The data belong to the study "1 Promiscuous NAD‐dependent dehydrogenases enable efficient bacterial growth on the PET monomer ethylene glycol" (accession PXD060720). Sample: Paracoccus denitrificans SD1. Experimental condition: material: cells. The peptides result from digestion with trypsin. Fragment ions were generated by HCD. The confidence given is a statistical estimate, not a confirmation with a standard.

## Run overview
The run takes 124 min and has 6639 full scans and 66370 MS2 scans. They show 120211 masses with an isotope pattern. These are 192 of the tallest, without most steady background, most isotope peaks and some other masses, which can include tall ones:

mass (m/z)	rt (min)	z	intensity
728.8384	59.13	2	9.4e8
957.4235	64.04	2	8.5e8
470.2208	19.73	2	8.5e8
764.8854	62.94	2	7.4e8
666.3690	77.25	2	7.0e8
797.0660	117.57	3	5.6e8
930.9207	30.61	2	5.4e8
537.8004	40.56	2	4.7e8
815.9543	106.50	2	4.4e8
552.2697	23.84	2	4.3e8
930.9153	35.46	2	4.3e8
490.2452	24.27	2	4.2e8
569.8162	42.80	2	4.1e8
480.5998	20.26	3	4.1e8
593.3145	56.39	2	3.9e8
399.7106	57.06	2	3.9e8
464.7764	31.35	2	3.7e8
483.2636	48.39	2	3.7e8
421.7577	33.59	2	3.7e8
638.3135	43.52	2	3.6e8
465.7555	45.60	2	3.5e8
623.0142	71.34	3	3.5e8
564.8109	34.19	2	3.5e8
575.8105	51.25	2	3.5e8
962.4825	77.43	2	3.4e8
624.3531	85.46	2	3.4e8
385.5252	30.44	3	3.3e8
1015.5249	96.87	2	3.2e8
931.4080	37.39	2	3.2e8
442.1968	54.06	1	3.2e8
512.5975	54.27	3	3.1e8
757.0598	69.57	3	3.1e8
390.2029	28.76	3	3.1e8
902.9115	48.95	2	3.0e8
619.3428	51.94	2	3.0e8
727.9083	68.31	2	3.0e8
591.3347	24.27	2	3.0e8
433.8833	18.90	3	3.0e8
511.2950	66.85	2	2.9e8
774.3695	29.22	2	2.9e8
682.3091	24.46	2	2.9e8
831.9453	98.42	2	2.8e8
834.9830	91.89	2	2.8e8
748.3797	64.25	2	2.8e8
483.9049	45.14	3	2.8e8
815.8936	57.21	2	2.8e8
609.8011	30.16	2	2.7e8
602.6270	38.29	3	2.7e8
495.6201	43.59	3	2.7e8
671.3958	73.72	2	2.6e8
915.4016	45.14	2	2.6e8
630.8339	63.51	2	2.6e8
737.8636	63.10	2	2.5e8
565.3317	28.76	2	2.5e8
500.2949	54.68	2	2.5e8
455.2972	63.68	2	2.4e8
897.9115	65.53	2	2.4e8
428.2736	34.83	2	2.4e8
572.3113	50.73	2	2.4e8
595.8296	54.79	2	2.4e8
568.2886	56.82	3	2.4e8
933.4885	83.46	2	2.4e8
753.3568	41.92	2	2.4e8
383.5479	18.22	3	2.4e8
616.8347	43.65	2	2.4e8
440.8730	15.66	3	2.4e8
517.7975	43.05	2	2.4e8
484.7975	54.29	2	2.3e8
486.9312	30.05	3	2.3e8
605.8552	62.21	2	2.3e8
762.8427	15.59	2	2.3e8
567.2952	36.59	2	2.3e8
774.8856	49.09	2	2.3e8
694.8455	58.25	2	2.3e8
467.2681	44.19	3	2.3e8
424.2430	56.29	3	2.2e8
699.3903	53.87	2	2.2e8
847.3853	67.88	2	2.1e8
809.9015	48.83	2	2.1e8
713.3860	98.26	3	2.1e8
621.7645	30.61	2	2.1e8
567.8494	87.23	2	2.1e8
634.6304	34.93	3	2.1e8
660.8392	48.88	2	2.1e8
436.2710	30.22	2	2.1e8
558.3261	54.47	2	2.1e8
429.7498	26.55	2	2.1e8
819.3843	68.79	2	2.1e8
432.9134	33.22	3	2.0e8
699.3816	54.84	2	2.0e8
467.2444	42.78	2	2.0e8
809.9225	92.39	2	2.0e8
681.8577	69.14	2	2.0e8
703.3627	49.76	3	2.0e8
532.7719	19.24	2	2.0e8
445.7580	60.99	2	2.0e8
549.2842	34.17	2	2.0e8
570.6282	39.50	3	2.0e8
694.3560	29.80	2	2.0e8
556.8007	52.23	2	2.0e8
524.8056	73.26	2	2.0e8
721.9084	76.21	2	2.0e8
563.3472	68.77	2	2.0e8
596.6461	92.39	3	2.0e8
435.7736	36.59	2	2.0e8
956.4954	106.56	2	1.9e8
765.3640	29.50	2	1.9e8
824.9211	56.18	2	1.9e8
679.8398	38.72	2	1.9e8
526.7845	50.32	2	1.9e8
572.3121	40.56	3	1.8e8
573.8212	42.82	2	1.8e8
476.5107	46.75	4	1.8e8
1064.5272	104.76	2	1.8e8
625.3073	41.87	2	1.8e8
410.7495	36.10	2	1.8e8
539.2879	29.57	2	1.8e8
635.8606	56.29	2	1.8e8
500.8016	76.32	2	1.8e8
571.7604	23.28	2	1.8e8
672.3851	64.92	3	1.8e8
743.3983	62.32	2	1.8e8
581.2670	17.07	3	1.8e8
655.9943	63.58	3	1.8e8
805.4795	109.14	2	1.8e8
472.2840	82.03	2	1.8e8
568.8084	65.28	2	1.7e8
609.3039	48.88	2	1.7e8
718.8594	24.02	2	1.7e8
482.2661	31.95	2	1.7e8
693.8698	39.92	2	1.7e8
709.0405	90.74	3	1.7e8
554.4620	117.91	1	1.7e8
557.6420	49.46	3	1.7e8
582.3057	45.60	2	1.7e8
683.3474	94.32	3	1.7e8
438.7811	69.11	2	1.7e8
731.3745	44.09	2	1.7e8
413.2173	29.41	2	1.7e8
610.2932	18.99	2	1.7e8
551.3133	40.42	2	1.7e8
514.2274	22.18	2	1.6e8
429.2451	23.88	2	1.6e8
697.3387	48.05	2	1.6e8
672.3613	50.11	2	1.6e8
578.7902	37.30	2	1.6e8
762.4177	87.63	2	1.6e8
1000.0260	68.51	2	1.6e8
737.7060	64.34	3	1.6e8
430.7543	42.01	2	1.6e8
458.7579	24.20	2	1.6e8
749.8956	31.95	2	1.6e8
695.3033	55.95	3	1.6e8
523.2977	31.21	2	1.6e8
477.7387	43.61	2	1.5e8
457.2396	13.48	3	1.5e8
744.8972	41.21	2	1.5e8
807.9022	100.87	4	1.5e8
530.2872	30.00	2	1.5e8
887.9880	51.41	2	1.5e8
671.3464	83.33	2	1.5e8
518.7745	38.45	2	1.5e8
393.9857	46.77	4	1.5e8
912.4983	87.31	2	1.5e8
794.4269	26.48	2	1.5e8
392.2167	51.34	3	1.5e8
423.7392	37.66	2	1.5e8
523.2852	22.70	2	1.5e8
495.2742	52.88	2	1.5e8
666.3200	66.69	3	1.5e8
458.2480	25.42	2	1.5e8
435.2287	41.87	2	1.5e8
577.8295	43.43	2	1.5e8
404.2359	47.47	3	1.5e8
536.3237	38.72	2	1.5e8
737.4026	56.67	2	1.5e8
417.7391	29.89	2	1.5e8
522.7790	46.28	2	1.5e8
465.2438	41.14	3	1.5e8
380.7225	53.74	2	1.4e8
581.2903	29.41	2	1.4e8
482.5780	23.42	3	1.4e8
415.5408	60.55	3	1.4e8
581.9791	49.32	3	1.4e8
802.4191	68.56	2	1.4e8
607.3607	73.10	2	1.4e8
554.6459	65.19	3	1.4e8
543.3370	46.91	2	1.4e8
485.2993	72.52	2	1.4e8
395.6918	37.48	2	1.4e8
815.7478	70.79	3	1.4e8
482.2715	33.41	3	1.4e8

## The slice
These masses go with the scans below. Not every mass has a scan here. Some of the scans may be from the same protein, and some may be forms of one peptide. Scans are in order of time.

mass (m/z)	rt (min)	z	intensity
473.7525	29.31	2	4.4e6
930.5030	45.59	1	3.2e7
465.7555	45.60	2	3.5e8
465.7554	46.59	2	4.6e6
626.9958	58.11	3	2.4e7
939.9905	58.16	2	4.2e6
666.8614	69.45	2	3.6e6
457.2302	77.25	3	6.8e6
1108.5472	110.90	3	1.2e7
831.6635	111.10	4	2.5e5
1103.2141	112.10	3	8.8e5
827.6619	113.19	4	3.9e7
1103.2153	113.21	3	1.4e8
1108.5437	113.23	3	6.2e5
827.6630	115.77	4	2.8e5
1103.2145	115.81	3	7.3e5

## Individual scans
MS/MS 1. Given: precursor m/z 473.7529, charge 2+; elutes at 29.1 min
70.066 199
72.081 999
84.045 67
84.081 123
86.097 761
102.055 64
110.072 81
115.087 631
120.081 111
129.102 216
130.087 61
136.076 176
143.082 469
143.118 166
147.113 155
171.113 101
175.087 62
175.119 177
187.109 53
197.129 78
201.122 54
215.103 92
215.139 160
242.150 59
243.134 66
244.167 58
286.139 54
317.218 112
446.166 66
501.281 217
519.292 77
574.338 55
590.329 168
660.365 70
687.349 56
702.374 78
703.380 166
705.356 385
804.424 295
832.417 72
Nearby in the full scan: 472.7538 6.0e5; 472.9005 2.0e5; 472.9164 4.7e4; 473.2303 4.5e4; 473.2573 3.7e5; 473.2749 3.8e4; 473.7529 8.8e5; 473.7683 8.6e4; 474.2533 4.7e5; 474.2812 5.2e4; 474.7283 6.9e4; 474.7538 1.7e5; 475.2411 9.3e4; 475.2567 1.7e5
What it could be:
  AAVDAW[+15.9949]GLK, 0.90
Protein: L-aspartate--glyoxylate aminotransferase (bhcA, A1B8Z3)
Peak labels:
* 147.113 = y1
* 317.218 = y3
* 519.292 = y4
* 590.329 = y5
* 705.356 = y6
* 804.424 = y7
* 143.082 = b2
* 242.150 = b3
* 129.102 = y1-H2O
* 130.087 = y1-NH3
* 501.281 = y4-H2O
* 687.349 = y6-H2O
* 115.087 = a2
* 143.118 = int AV-CO
* 171.113 = int AV
* 187.109 = int VD-CO
* 215.103 = int VD
* 286.139 = int AVD
* 446.166 = int DAW[+15.9949]G
* 72.081 = imm(V)
* 84.081 = imm(K-NH3)
* 86.097 = imm(L/I)

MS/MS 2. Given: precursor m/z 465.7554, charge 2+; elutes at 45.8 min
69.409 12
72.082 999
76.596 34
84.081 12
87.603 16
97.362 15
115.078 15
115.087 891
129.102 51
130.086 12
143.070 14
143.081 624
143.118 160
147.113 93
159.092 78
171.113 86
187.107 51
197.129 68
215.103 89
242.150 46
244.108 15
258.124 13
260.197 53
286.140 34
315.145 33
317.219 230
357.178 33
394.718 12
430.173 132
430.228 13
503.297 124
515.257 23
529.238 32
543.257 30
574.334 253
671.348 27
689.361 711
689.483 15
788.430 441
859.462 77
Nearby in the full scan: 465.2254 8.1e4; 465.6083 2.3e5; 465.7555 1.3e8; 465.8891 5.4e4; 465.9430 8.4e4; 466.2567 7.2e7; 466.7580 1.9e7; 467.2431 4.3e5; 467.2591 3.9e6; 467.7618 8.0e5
Against scan 1, the neutral mass is about 16.00 Da lighter. Recurring here: scan 1's b2, b3, y1 and y3. Shifted by that mass: scan 1's y4 to 503.297, y5 to 574.334, y6 to 689.361, y7 to 788.430.
What it could be:
  AAVDAWGLK, 0.99
Protein: L-aspartate--glyoxylate aminotransferase (bhcA, A1B8Z3)
Peak labels:
* 147.113 = y1
* 260.197 = y2
* 317.219 = y3
* 503.297 = y4
* 574.334 = y5
* 689.361 = y6
* 788.430 = y7
* 394.718 = y7²⁺
* 859.462 = y8
* 143.081 = b2
* 242.150 = b3
* 357.178 = b4
* 129.102 = y1-H2O
* 130.086 = y1-NH3
* 671.348 = y6-H2O
* 115.087 = a2
* 143.118 = int AV-CO
* 171.113 = int AV
* 187.107 = int VD-CO
* 215.103 = int VD
* 244.108 = int WG
* 258.124 = int AW
* 286.140 = int AVD
* 315.145 = int AWG
* 430.173 = int DAWG
* 72.082 = imm(V)
* 84.081 = imm(K-NH3)
* 159.092 = imm(W)

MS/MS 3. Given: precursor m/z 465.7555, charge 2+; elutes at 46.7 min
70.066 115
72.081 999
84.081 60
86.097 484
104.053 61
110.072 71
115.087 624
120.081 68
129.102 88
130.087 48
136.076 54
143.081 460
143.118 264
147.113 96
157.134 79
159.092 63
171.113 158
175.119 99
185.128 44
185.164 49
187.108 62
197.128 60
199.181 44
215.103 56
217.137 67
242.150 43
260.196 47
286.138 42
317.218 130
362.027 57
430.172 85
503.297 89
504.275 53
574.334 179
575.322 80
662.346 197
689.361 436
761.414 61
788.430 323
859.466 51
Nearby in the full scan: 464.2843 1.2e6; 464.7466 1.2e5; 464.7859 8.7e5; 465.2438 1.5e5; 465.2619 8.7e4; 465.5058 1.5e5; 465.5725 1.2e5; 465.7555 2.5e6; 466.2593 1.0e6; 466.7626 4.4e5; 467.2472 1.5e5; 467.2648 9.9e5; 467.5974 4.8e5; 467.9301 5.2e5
The same precursor as scan 2. The peaks in common include that scan's y1, y2, y3, y4, y5, y6, y7 and y8.
What it could be:
  AAVDAWGLK, 0.99
Protein: L-aspartate--glyoxylate aminotransferase (bhcA, A1B8Z3)
Peak labels:
* 147.113 = y1
* 260.196 = y2
* 317.218 = y3
* 503.297 = y4
* 574.334 = y5
* 689.361 = y6
* 788.430 = y7
* 859.466 = y8
* 143.081 = b2
* 242.150 = b3
* 129.102 = y1-H2O
* 130.087 = y1-NH3
* 115.087 = a2
* 143.118 = int AV-CO
* 171.113 = int AV
* 187.108 = int VD-CO
* 215.103 = int VD
* 286.138 = int AVD
* 430.172 = int DAWG
* 72.081 = imm(V)
* 84.081 = imm(K-NH3)
* 86.097 = imm(L/I)
* 159.092 = imm(W)

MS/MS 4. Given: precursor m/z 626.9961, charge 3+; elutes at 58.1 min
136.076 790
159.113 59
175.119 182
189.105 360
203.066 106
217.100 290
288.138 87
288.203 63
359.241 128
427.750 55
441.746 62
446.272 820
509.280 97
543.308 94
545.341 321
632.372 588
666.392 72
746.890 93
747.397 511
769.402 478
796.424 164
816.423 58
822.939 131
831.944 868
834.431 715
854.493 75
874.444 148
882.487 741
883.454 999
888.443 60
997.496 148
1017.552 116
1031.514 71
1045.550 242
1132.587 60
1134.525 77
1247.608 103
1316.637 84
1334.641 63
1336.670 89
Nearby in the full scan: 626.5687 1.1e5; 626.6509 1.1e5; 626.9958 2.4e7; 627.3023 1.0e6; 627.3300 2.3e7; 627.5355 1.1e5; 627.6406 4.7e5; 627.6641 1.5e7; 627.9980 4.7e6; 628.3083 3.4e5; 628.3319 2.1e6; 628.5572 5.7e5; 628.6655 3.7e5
What it could be:
  LCAVRPELYSDSVSAIR, 0.90
Protein: L-aspartate--glyoxylate aminotransferase (bhcA, A1B8Z3)
Peak labels:
* 175.119 = y1
* 288.203 = y2
* 359.241 = y3
* 446.272 = y4
* 545.341 = y5
* 632.372 = y6
* 747.397 = y7
* 834.431 = y8
* 997.496 = y9
* 1336.670 = y12
* 746.890 = y13²⁺
* 796.424 = y14²⁺
* 831.944 = y15²⁺
* 883.454 = y16²⁺
* 217.100 = b2
* 288.138 = b3
* 543.308 = b5
* 769.402 = b7
* 882.487 = b8
* 441.746 = b8²⁺
* 1045.550 = b9
* 1132.587 = b10
* 1247.608 = b11
* 1334.641 = b12
* 816.423 = y8-H2O
* 822.939 = y15-H2O²⁺
* 874.444 = y16-H2O²⁺
* 1316.637 = b12-H2O
* 189.105 = a2
* 854.493 = a8
* 1017.552 = a9
* 203.066 = int SD
* 136.076 = imm(Y)

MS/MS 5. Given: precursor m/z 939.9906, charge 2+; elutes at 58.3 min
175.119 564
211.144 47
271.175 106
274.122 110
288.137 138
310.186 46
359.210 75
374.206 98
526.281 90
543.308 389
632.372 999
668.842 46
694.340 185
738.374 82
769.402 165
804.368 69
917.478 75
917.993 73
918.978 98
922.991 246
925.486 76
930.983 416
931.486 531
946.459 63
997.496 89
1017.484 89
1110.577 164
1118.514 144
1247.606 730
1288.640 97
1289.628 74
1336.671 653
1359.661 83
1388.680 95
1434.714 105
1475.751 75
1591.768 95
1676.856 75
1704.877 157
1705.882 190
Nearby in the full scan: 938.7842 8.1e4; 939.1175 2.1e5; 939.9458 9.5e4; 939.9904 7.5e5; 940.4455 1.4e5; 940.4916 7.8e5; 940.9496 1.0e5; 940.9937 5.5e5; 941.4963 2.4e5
The same neutral mass as scan 4, at another charge and at about the same time. The peaks in common include scan 4's b3, b5, b7, b11, y1, y6, y9 and y12.
What it could be:
  LCAVRPELYSDSVSAIR, 0.90
Protein: L-aspartate--glyoxylate aminotransferase (bhcA, A1B8Z3)
Peak labels:
* 175.119 = y1
* 632.372 = y6
* 997.496 = y9
* 1110.577 = y10
* 1336.671 = y12
* 668.842 = y12²⁺
* 288.137 = b3
* 543.308 = b5
* 769.402 = b7
* 1247.606 = b11
* 1591.768 = b15
* 1704.877 = b16
* 271.175 = y2-NH3
* 1475.751 = y13-NH3
* 738.374 = y13-NH3²⁺
* 526.281 = b5-NH3
* 1676.856 = a16
* 930.983 = parent-H2O²⁺
* 931.486 = parent-NH3²⁺
* 274.122 = int CAV
* 1705.882 = b16 13C

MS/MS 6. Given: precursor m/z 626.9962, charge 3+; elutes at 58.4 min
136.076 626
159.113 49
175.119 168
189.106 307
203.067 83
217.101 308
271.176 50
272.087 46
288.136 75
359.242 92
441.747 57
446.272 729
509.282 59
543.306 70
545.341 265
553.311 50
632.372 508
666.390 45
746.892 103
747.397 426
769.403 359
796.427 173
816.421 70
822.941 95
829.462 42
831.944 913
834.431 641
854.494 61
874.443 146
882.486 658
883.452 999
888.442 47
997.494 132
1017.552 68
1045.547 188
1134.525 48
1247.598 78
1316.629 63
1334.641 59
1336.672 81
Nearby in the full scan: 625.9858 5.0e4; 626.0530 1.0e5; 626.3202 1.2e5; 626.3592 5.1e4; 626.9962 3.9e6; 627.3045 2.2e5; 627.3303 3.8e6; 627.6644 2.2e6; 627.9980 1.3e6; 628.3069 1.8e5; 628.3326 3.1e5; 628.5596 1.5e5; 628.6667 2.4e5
The same neutral mass as scan 5, in a different charge state and at about the same time. Recurring here: scan 5's b3, b5, b7, b11, y1, y6, y9 and y12.
What it could be:
  LCAVRPELYSDSVSAIR, 0.90
Protein: L-aspartate--glyoxylate aminotransferase (bhcA, A1B8Z3)
Peak labels:
* 175.119 = y1
* 359.242 = y3
* 446.272 = y4
* 545.341 = y5
* 632.372 = y6
* 747.397 = y7
* 834.431 = y8
* 997.494 = y9
* 1336.672 = y12
* 746.892 = y13²⁺
* 796.427 = y14²⁺
* 831.944 = y15²⁺
* 883.452 = y16²⁺
* 217.101 = b2
* 288.136 = b3
* 543.306 = b5
* 769.403 = b7
* 882.486 = b8
* 441.747 = b8²⁺
* 1045.547 = b9
* 1247.598 = b11
* 1334.641 = b12
* 271.176 = y2-NH3
* 816.421 = y8-H2O
* 822.941 = y15-H2O²⁺
* 874.443 = y16-H2O²⁺
* 1316.629 = b12-H2O
* 189.106 = a2
* 854.494 = a8
* 1017.552 = a9
* 203.067 = int SD
* 136.076 = imm(Y)

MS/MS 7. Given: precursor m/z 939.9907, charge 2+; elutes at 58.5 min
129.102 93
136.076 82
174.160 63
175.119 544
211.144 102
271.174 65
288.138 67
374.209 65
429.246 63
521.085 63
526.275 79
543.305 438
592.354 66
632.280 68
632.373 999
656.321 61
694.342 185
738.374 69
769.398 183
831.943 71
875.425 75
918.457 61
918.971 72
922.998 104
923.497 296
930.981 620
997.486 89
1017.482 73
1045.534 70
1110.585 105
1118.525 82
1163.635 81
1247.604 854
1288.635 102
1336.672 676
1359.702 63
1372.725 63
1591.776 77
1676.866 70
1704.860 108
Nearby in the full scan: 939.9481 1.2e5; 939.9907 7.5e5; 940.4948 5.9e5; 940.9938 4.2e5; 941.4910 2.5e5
Same neutral mass as scan 6, in a different charge state and at about the same time. Recurring here: scan 6's b7, b9, b11, y1, y6, y9, y12 and y15²⁺.
What it could be:
  LCAVRPELYSDSVSAIR, 0.90
Protein: L-aspartate--glyoxylate aminotransferase (bhcA, A1B8Z3)
Peak labels:
* 175.119 = y1
* 632.373 = y6
* 997.486 = y9
* 1110.585 = y10
* 1336.672 = y12
* 831.943 = y15²⁺
* 288.138 = b3
* 543.305 = b5
* 769.398 = b7
* 1045.534 = b9
* 1247.604 = b11
* 1591.776 = b15
* 1704.860 = b16
* 271.174 = y2-NH3
* 429.246 = y4-NH3
* 738.374 = y13-NH3²⁺
* 526.275 = b5-NH3
* 1676.866 = a16
* 930.981 = parent-H2O²⁺
* 136.076 = imm(Y)

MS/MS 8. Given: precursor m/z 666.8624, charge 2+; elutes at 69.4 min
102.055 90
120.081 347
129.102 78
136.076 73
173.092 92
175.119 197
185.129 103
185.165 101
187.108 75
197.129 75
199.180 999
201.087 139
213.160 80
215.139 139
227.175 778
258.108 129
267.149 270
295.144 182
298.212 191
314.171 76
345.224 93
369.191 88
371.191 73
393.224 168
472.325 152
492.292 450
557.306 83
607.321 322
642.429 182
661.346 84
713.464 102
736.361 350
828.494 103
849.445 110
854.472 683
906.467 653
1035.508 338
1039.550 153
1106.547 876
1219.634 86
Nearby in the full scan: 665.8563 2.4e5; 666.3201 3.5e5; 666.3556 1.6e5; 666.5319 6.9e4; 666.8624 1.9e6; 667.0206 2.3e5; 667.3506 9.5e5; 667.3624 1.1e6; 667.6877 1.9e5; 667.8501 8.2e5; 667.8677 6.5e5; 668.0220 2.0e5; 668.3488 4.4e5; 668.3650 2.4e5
What it could be:
  ILAEGLEN[+0.9840]VFAR, 0.99
Protein: L-aspartate--glyoxylate aminotransferase (bhcA, A1B8Z3)
Peak labels:
* 175.119 = y1
* 393.224 = y3
* 492.292 = y4
* 607.321 = y5
* 736.361 = y6
* 849.445 = y7
* 906.467 = y8
* 1035.508 = y9
* 1106.547 = y10
* 1219.634 = y11
* 227.175 = b2
* 298.212 = b3
* 199.180 = a2
* 173.092 = int AE-CO
* 185.129 = int LA
* 201.087 = int AE
* 258.108 = int AEG
* 314.171 = int LAE
* 371.191 = int LAEG
* 102.055 = imm(E)
* 120.081 = imm(F)

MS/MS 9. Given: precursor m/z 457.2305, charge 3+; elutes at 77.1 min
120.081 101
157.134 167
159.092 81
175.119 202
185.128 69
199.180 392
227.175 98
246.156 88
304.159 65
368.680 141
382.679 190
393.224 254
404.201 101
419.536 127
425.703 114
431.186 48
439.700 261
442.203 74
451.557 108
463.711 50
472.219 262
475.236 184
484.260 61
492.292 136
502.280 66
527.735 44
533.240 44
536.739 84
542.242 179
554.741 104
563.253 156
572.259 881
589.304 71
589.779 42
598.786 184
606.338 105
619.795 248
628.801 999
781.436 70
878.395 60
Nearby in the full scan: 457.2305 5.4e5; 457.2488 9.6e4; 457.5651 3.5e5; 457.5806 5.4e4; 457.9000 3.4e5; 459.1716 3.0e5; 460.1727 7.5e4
Against scan 8, the neutral mass is about 36.96 Da heavier. The peaks in common include that scan's b2, y1, y3 and y4.
What it could be:
  ILAEGLENVFAR and a calcium ion in place of two protons (+37.947 Da), position not fixed by the fragments, 0.90
Protein: L-aspartate--glyoxylate aminotransferase (bhcA, A1B8Z3)
Peak labels:
* 175.119 = y1
* 246.156 = y2
* 393.224 = y3
* 492.292 = y4
* 606.338 = y5
* 472.219 = y8²⁺
* 536.739 = y9²⁺
* 572.259 = y10²⁺
* 628.801 = y11²⁺
* 419.536 = y11³⁺
* 227.175 = b2
* 878.395 = b8
* 589.304 = y5-NH3
* 463.711 = y8-NH3²⁺
* 527.735 = y9-H2O²⁺
* 563.253 = y10-H2O²⁺
* 619.795 = y11-H2O²⁺
* 199.180 = a2
* 451.557 = parent-NH3³⁺
* 157.134 = int LA-CO
* 185.128 = int LA
* 120.081 = imm(F)

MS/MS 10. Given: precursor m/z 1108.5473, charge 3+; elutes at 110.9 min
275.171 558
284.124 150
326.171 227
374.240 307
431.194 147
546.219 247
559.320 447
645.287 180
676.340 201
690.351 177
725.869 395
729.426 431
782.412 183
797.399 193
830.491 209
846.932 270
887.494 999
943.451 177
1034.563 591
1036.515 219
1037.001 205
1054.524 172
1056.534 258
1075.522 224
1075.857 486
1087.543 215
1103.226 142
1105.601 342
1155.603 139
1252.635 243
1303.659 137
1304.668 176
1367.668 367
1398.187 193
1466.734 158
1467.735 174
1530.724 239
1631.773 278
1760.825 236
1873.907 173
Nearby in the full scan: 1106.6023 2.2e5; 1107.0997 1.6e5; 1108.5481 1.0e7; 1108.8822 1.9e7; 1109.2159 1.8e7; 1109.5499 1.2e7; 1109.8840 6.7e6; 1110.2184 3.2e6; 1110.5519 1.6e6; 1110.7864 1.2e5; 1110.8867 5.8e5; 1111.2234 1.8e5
What it could be:
  VPEGFDANLIVSHALETYDM[+15.9949]AFGTGLGQVAGK, 0.99
Protein: L-aspartate--glyoxylate aminotransferase (bhcA, A1B8Z3)
Peak labels:
* 275.171 = y3
* 374.240 = y4
* 559.320 = y6
* 729.426 = y8
* 887.494 = y10
* 1034.563 = y11
* 1105.601 = y12
* 1252.635 = y13
* 1367.668 = y14
* 1530.724 = y15
* 1631.773 = y16
* 1760.825 = y17
* 1873.907 = y18
* 1304.668 = y25²⁺
* 1075.522 = y31³⁺
* 326.171 = b3
* 645.287 = b6
* 943.451 = b9
* 1056.534 = b10
* 1155.603 = b11
* 690.351 = b13²⁺
* 725.869 = b14²⁺
* 782.412 = b15²⁺
* 846.932 = b16²⁺
* 1303.659 = y14-CH4SO
* 1466.734 = y15-CH4SO
* 284.124 = int PEG
* 431.194 = int PEGF
* 546.219 = int PEGFD
* 1075.857 = y31³⁺ 13C
* 1467.735 = y15-CH4SO 13C

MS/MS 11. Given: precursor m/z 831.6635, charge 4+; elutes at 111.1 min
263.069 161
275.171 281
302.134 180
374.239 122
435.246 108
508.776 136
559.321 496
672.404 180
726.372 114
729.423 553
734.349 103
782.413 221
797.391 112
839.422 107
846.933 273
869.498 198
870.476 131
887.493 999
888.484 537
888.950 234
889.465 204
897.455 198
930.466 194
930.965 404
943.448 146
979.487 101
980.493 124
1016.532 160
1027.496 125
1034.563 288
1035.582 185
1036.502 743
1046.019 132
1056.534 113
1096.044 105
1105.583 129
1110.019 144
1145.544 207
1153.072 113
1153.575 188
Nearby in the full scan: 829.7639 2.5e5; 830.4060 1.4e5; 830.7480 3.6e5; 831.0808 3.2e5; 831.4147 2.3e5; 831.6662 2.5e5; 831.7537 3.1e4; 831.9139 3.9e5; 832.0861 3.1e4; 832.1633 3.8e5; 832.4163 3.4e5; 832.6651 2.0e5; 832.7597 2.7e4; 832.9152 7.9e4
The same neutral mass as scan 10, in a different charge state and at about the same time. Shared peaks include that scan's b15²⁺, b16²⁺, y3, y4, y6, y8, y10 and y11.
What it could be:
  VPEGFDANLIVSHALETYDM[+15.9949]AFGTGLGQVAGK, 0.90
Protein: L-aspartate--glyoxylate aminotransferase (bhcA, A1B8Z3)
Peak labels:
* 275.171 = y3
* 374.239 = y4
* 559.321 = y6
* 672.404 = y7
* 729.423 = y8
* 887.493 = y10
* 1034.563 = y11
* 943.448 = b9
* 1056.534 = b10
* 782.413 = b15²⁺
* 846.933 = b16²⁺
* 897.455 = b17²⁺
* 1036.502 = b19²⁺
* 1110.019 = b20²⁺
* 1145.544 = b21²⁺
* 435.246 = y10-H2O²⁺
* 508.776 = y11-H2O²⁺
* 888.950 = b17-NH3²⁺
* 1027.496 = b19-H2O²⁺
* 263.069 = int DM[+15.9949]

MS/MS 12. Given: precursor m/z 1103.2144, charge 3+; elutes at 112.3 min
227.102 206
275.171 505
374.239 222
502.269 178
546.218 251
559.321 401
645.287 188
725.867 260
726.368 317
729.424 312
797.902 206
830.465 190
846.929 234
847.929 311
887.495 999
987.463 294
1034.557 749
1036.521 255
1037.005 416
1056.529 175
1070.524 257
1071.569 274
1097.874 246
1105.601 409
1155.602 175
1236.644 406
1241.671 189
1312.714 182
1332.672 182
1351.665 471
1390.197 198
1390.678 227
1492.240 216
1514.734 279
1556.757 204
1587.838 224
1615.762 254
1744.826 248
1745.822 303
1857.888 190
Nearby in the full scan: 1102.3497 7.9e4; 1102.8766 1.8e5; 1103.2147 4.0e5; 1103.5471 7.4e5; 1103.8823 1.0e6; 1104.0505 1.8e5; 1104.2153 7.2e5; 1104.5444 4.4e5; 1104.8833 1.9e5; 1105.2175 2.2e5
Compared with scan 10, this peptide measures about 16.00 Da lighter. The peaks in common include scan 10's b16²⁺, y3, y4, y6, y8, y10, y11 and y12. Shifted by that mass: scan 10's y13 to 1236.644, y14 to 1351.665, y15 to 1514.734, y16 to 1615.762, y17 to 1744.826.
What it could be:
  VPEGFDANLIVSHALETYDMAFGTGLGQVAGK, 0.99
Protein: L-aspartate--glyoxylate aminotransferase (bhcA, A1B8Z3)
Peak labels:
* 275.171 = y3
* 374.239 = y4
* 559.321 = y6
* 729.424 = y8
* 830.465 = y9
* 887.495 = y10
* 1034.557 = y11
* 1105.601 = y12
* 1236.644 = y13
* 1351.665 = y14
* 1514.734 = y15
* 1615.762 = y16
* 1744.826 = y17
* 1857.888 = y18
* 645.287 = b6
* 1056.529 = b10
* 1155.602 = b11
* 725.867 = b14²⁺
* 846.929 = b16²⁺
* 1036.521 = b19²⁺
* 227.102 = int PE
* 546.218 = int PEGFD
* 726.368 = b14²⁺ 13C
* 1745.822 = y17 13C

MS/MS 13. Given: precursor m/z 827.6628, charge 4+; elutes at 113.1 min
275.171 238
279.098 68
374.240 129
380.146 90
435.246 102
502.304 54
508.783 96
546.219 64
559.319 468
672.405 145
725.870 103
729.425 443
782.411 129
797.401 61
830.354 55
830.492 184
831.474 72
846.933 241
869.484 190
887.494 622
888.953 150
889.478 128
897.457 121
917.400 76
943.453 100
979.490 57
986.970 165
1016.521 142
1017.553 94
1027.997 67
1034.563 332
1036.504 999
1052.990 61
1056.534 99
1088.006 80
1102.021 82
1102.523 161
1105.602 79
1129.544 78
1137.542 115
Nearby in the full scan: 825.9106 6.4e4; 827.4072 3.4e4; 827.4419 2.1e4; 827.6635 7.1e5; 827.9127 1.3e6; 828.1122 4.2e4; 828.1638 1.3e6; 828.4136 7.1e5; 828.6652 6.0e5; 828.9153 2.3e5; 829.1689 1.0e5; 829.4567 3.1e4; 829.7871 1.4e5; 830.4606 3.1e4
The same neutral mass as scan 12, in a different charge state. Shared peaks include that scan's b19²⁺, y3, y4, y6, y8, y10, y11 and y12.
What it could be:
  VPEGFDANLIVSHALETYDMAFGTGLGQVAGK, 0.99
Protein: L-aspartate--glyoxylate aminotransferase (bhcA, A1B8Z3)
Peak labels:
* 275.171 = y3
* 374.240 = y4
* 559.319 = y6
* 672.405 = y7
* 729.425 = y8
* 887.494 = y10
* 1034.563 = y11
* 1105.602 = y12
* 943.453 = b9
* 1056.534 = b10
* 725.870 = b14²⁺
* 782.411 = b15²⁺
* 846.933 = b16²⁺
* 897.457 = b17²⁺
* 1036.504 = b19²⁺
* 1102.021 = b20²⁺
* 1137.542 = b21²⁺
* 869.484 = y10-H2O
* 435.246 = y10-H2O²⁺
* 508.783 = y11-H2O²⁺
* 1027.997 = b19-NH3²⁺
* 279.098 = int YD
* 380.146 = int TYD
* 546.219 = int PEGFD
* 1102.523 = b20²⁺ 13C

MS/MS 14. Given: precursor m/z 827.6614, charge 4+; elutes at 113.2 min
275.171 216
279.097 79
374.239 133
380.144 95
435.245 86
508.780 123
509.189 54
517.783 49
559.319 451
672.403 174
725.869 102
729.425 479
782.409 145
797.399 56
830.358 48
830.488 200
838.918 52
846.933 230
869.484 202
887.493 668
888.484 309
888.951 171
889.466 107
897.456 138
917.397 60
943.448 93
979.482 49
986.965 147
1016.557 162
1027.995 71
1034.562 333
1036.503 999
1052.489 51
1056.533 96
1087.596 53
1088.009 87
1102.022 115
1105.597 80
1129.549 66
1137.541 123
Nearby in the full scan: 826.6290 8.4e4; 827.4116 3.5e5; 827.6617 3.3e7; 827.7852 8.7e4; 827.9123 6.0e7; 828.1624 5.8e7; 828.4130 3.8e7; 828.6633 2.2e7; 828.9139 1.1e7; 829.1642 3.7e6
Same neutral mass as scan 12, at another charge. Recurring here: that scan's b19²⁺, y3, y4, y6, y8, y10, y11 and y12.
What it could be:
  VPEGFDANLIVSHALETYDMAFGTGLGQVAGK, 0.99
Protein: L-aspartate--glyoxylate aminotransferase (bhcA, A1B8Z3)
Peak labels:
* 275.171 = y3
* 374.239 = y4
* 559.319 = y6
* 672.403 = y7
* 729.425 = y8
* 887.493 = y10
* 1034.562 = y11
* 517.783 = y11²⁺
* 1105.597 = y12
* 943.448 = b9
* 1056.533 = b10
* 725.869 = b14²⁺
* 782.409 = b15²⁺
* 846.933 = b16²⁺
* 897.456 = b17²⁺
* 1036.503 = b19²⁺
* 1102.022 = b20²⁺
* 1137.541 = b21²⁺
* 869.484 = y10-H2O
* 435.245 = y10-H2O²⁺
* 1016.557 = y11-H2O
* 508.780 = y11-H2O²⁺
* 1087.596 = y12-H2O
* 888.951 = b17-NH3²⁺
* 1027.995 = b19-NH3²⁺
* 279.097 = int YD
* 380.144 = int TYD
* 509.189 = int ETYD

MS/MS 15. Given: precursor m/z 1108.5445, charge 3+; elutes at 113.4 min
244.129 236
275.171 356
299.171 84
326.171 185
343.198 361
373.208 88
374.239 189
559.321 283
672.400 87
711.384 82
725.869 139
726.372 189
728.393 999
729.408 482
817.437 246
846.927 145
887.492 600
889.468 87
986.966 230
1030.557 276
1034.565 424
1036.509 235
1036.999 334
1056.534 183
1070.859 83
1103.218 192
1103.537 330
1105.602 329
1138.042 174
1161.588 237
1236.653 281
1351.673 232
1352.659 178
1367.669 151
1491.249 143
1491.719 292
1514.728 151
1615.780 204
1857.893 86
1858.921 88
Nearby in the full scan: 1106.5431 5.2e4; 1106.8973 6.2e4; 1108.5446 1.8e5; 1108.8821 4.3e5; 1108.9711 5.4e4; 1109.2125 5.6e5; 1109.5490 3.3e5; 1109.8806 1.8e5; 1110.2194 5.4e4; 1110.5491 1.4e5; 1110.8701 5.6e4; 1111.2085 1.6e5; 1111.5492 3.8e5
The same precursor as scan 10, but 3 min later. Recurring here: that scan's b16²⁺, y3, y4, y6, y10, y11, y12 and y14.
What it could be:
  VPEGFDANLIVSHALETYDM[+15.9949]AFGTGLGQVAGK, 0.85
  none of these, 0.15
Protein: L-aspartate--glyoxylate aminotransferase (bhcA, A1B8Z3)
Peak labels:
* 275.171 = y3
* 374.239 = y4
* 559.321 = y6
* 672.400 = y7
* 887.492 = y10
* 1034.565 = y11
* 1105.602 = y12
* 1367.669 = y14
* 326.171 = b3
* 1056.534 = b10
* 725.869 = b14²⁺
* 846.927 = b16²⁺
* 1036.509 = b19²⁺
* 299.171 = int ANL
* 726.372 = b14²⁺ 13C

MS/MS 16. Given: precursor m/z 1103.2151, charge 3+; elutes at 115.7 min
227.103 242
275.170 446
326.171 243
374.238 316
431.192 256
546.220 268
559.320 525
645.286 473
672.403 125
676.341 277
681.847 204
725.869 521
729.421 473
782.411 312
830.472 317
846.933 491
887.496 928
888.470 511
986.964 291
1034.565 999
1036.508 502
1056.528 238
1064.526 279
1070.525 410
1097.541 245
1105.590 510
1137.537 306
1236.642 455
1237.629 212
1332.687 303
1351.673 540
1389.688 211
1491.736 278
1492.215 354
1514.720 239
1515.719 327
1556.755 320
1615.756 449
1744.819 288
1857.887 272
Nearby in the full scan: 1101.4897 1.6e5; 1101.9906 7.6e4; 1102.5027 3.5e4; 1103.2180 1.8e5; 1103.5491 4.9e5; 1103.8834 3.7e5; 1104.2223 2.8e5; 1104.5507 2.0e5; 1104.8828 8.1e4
The same neutral mass as scan 13, in a different charge state, but 3 min later. Recurring here: that scan's y3, y4, y6, y7, y8, y10, y11 and y12.
What it could be:
  VPEGFDANLIVSHALETYDMAFGTGLGQVAGK, 0.99
Protein: L-aspartate--glyoxylate aminotransferase (bhcA, A1B8Z3)
Peak labels:
* 275.170 = y3
* 374.238 = y4
* 559.320 = y6
* 672.403 = y7
* 729.421 = y8
* 830.472 = y9
* 887.496 = y10
* 1034.565 = y11
* 1105.590 = y12
* 1236.642 = y13
* 1351.673 = y14
* 676.341 = y14²⁺
* 1514.720 = y15
* 1615.756 = y16
* 1744.819 = y17
* 1857.887 = y18
* 1389.688 = y27²⁺
* 1491.736 = y29²⁺
* 326.171 = b3
* 645.286 = b6
* 1056.528 = b10
* 725.869 = b14²⁺
* 782.411 = b15²⁺
* 846.933 = b16²⁺
* 1036.508 = b19²⁺
* 1137.537 = b21²⁺
* 681.847 = b13-NH3²⁺
* 1097.541 = parent-NH3³⁺
* 227.103 = int PE
* 431.192 = int PEGF
* 546.220 = int PEGFD
* 1515.719 = y15 13C

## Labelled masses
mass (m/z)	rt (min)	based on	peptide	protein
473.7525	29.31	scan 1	AAVDAW[+15.9949]GLK	bhcA
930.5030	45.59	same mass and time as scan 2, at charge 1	AAVDAWGLK	bhcA
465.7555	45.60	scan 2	AAVDAWGLK	bhcA
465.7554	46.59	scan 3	AAVDAWGLK	bhcA
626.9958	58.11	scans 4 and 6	LCAVRPELYSDSVSAIR	bhcA
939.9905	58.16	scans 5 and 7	LCAVRPELYSDSVSAIR	bhcA
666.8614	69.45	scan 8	ILAEGLEN[+0.9840]VFAR	bhcA
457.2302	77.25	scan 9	ILAEGLENVFAR with a calcium ion in place of two protons (+37.947 Da) (unlocalised)	bhcA
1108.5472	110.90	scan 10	VPEGFDANLIVSHALETYDM[+15.9949]AFGTGLGQVAGK	bhcA
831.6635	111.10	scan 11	VPEGFDANLIVSHALETYDM[+15.9949]AFGTGLGQVAGK	bhcA
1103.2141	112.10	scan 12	VPEGFDANLIVSHALETYDMAFGTGLGQVAGK	bhcA
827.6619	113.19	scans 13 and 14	VPEGFDANLIVSHALETYDMAFGTGLGQVAGK	bhcA
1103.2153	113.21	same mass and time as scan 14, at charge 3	VPEGFDANLIVSHALETYDMAFGTGLGQVAGK	bhcA
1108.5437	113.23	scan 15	VPEGFDANLIVSHALETYDM[+15.9949]AFGTGLGQVAGK	bhcA
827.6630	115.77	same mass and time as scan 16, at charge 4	VPEGFDANLIVSHALETYDMAFGTGLGQVAGK	bhcA
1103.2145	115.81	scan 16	VPEGFDANLIVSHALETYDMAFGTGLGQVAGK	bhcA

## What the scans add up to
- Scans 1, 2, 3, 4, 5, 6, 7, 8, 9, 10, 11, 12, 13, 14, 15 and 16: 4 peptides of L-aspartate--glyoxylate aminotransferase (bhcA, A1B8Z3). These scans cover residues 260-271 and 281-338 of its 396 residues.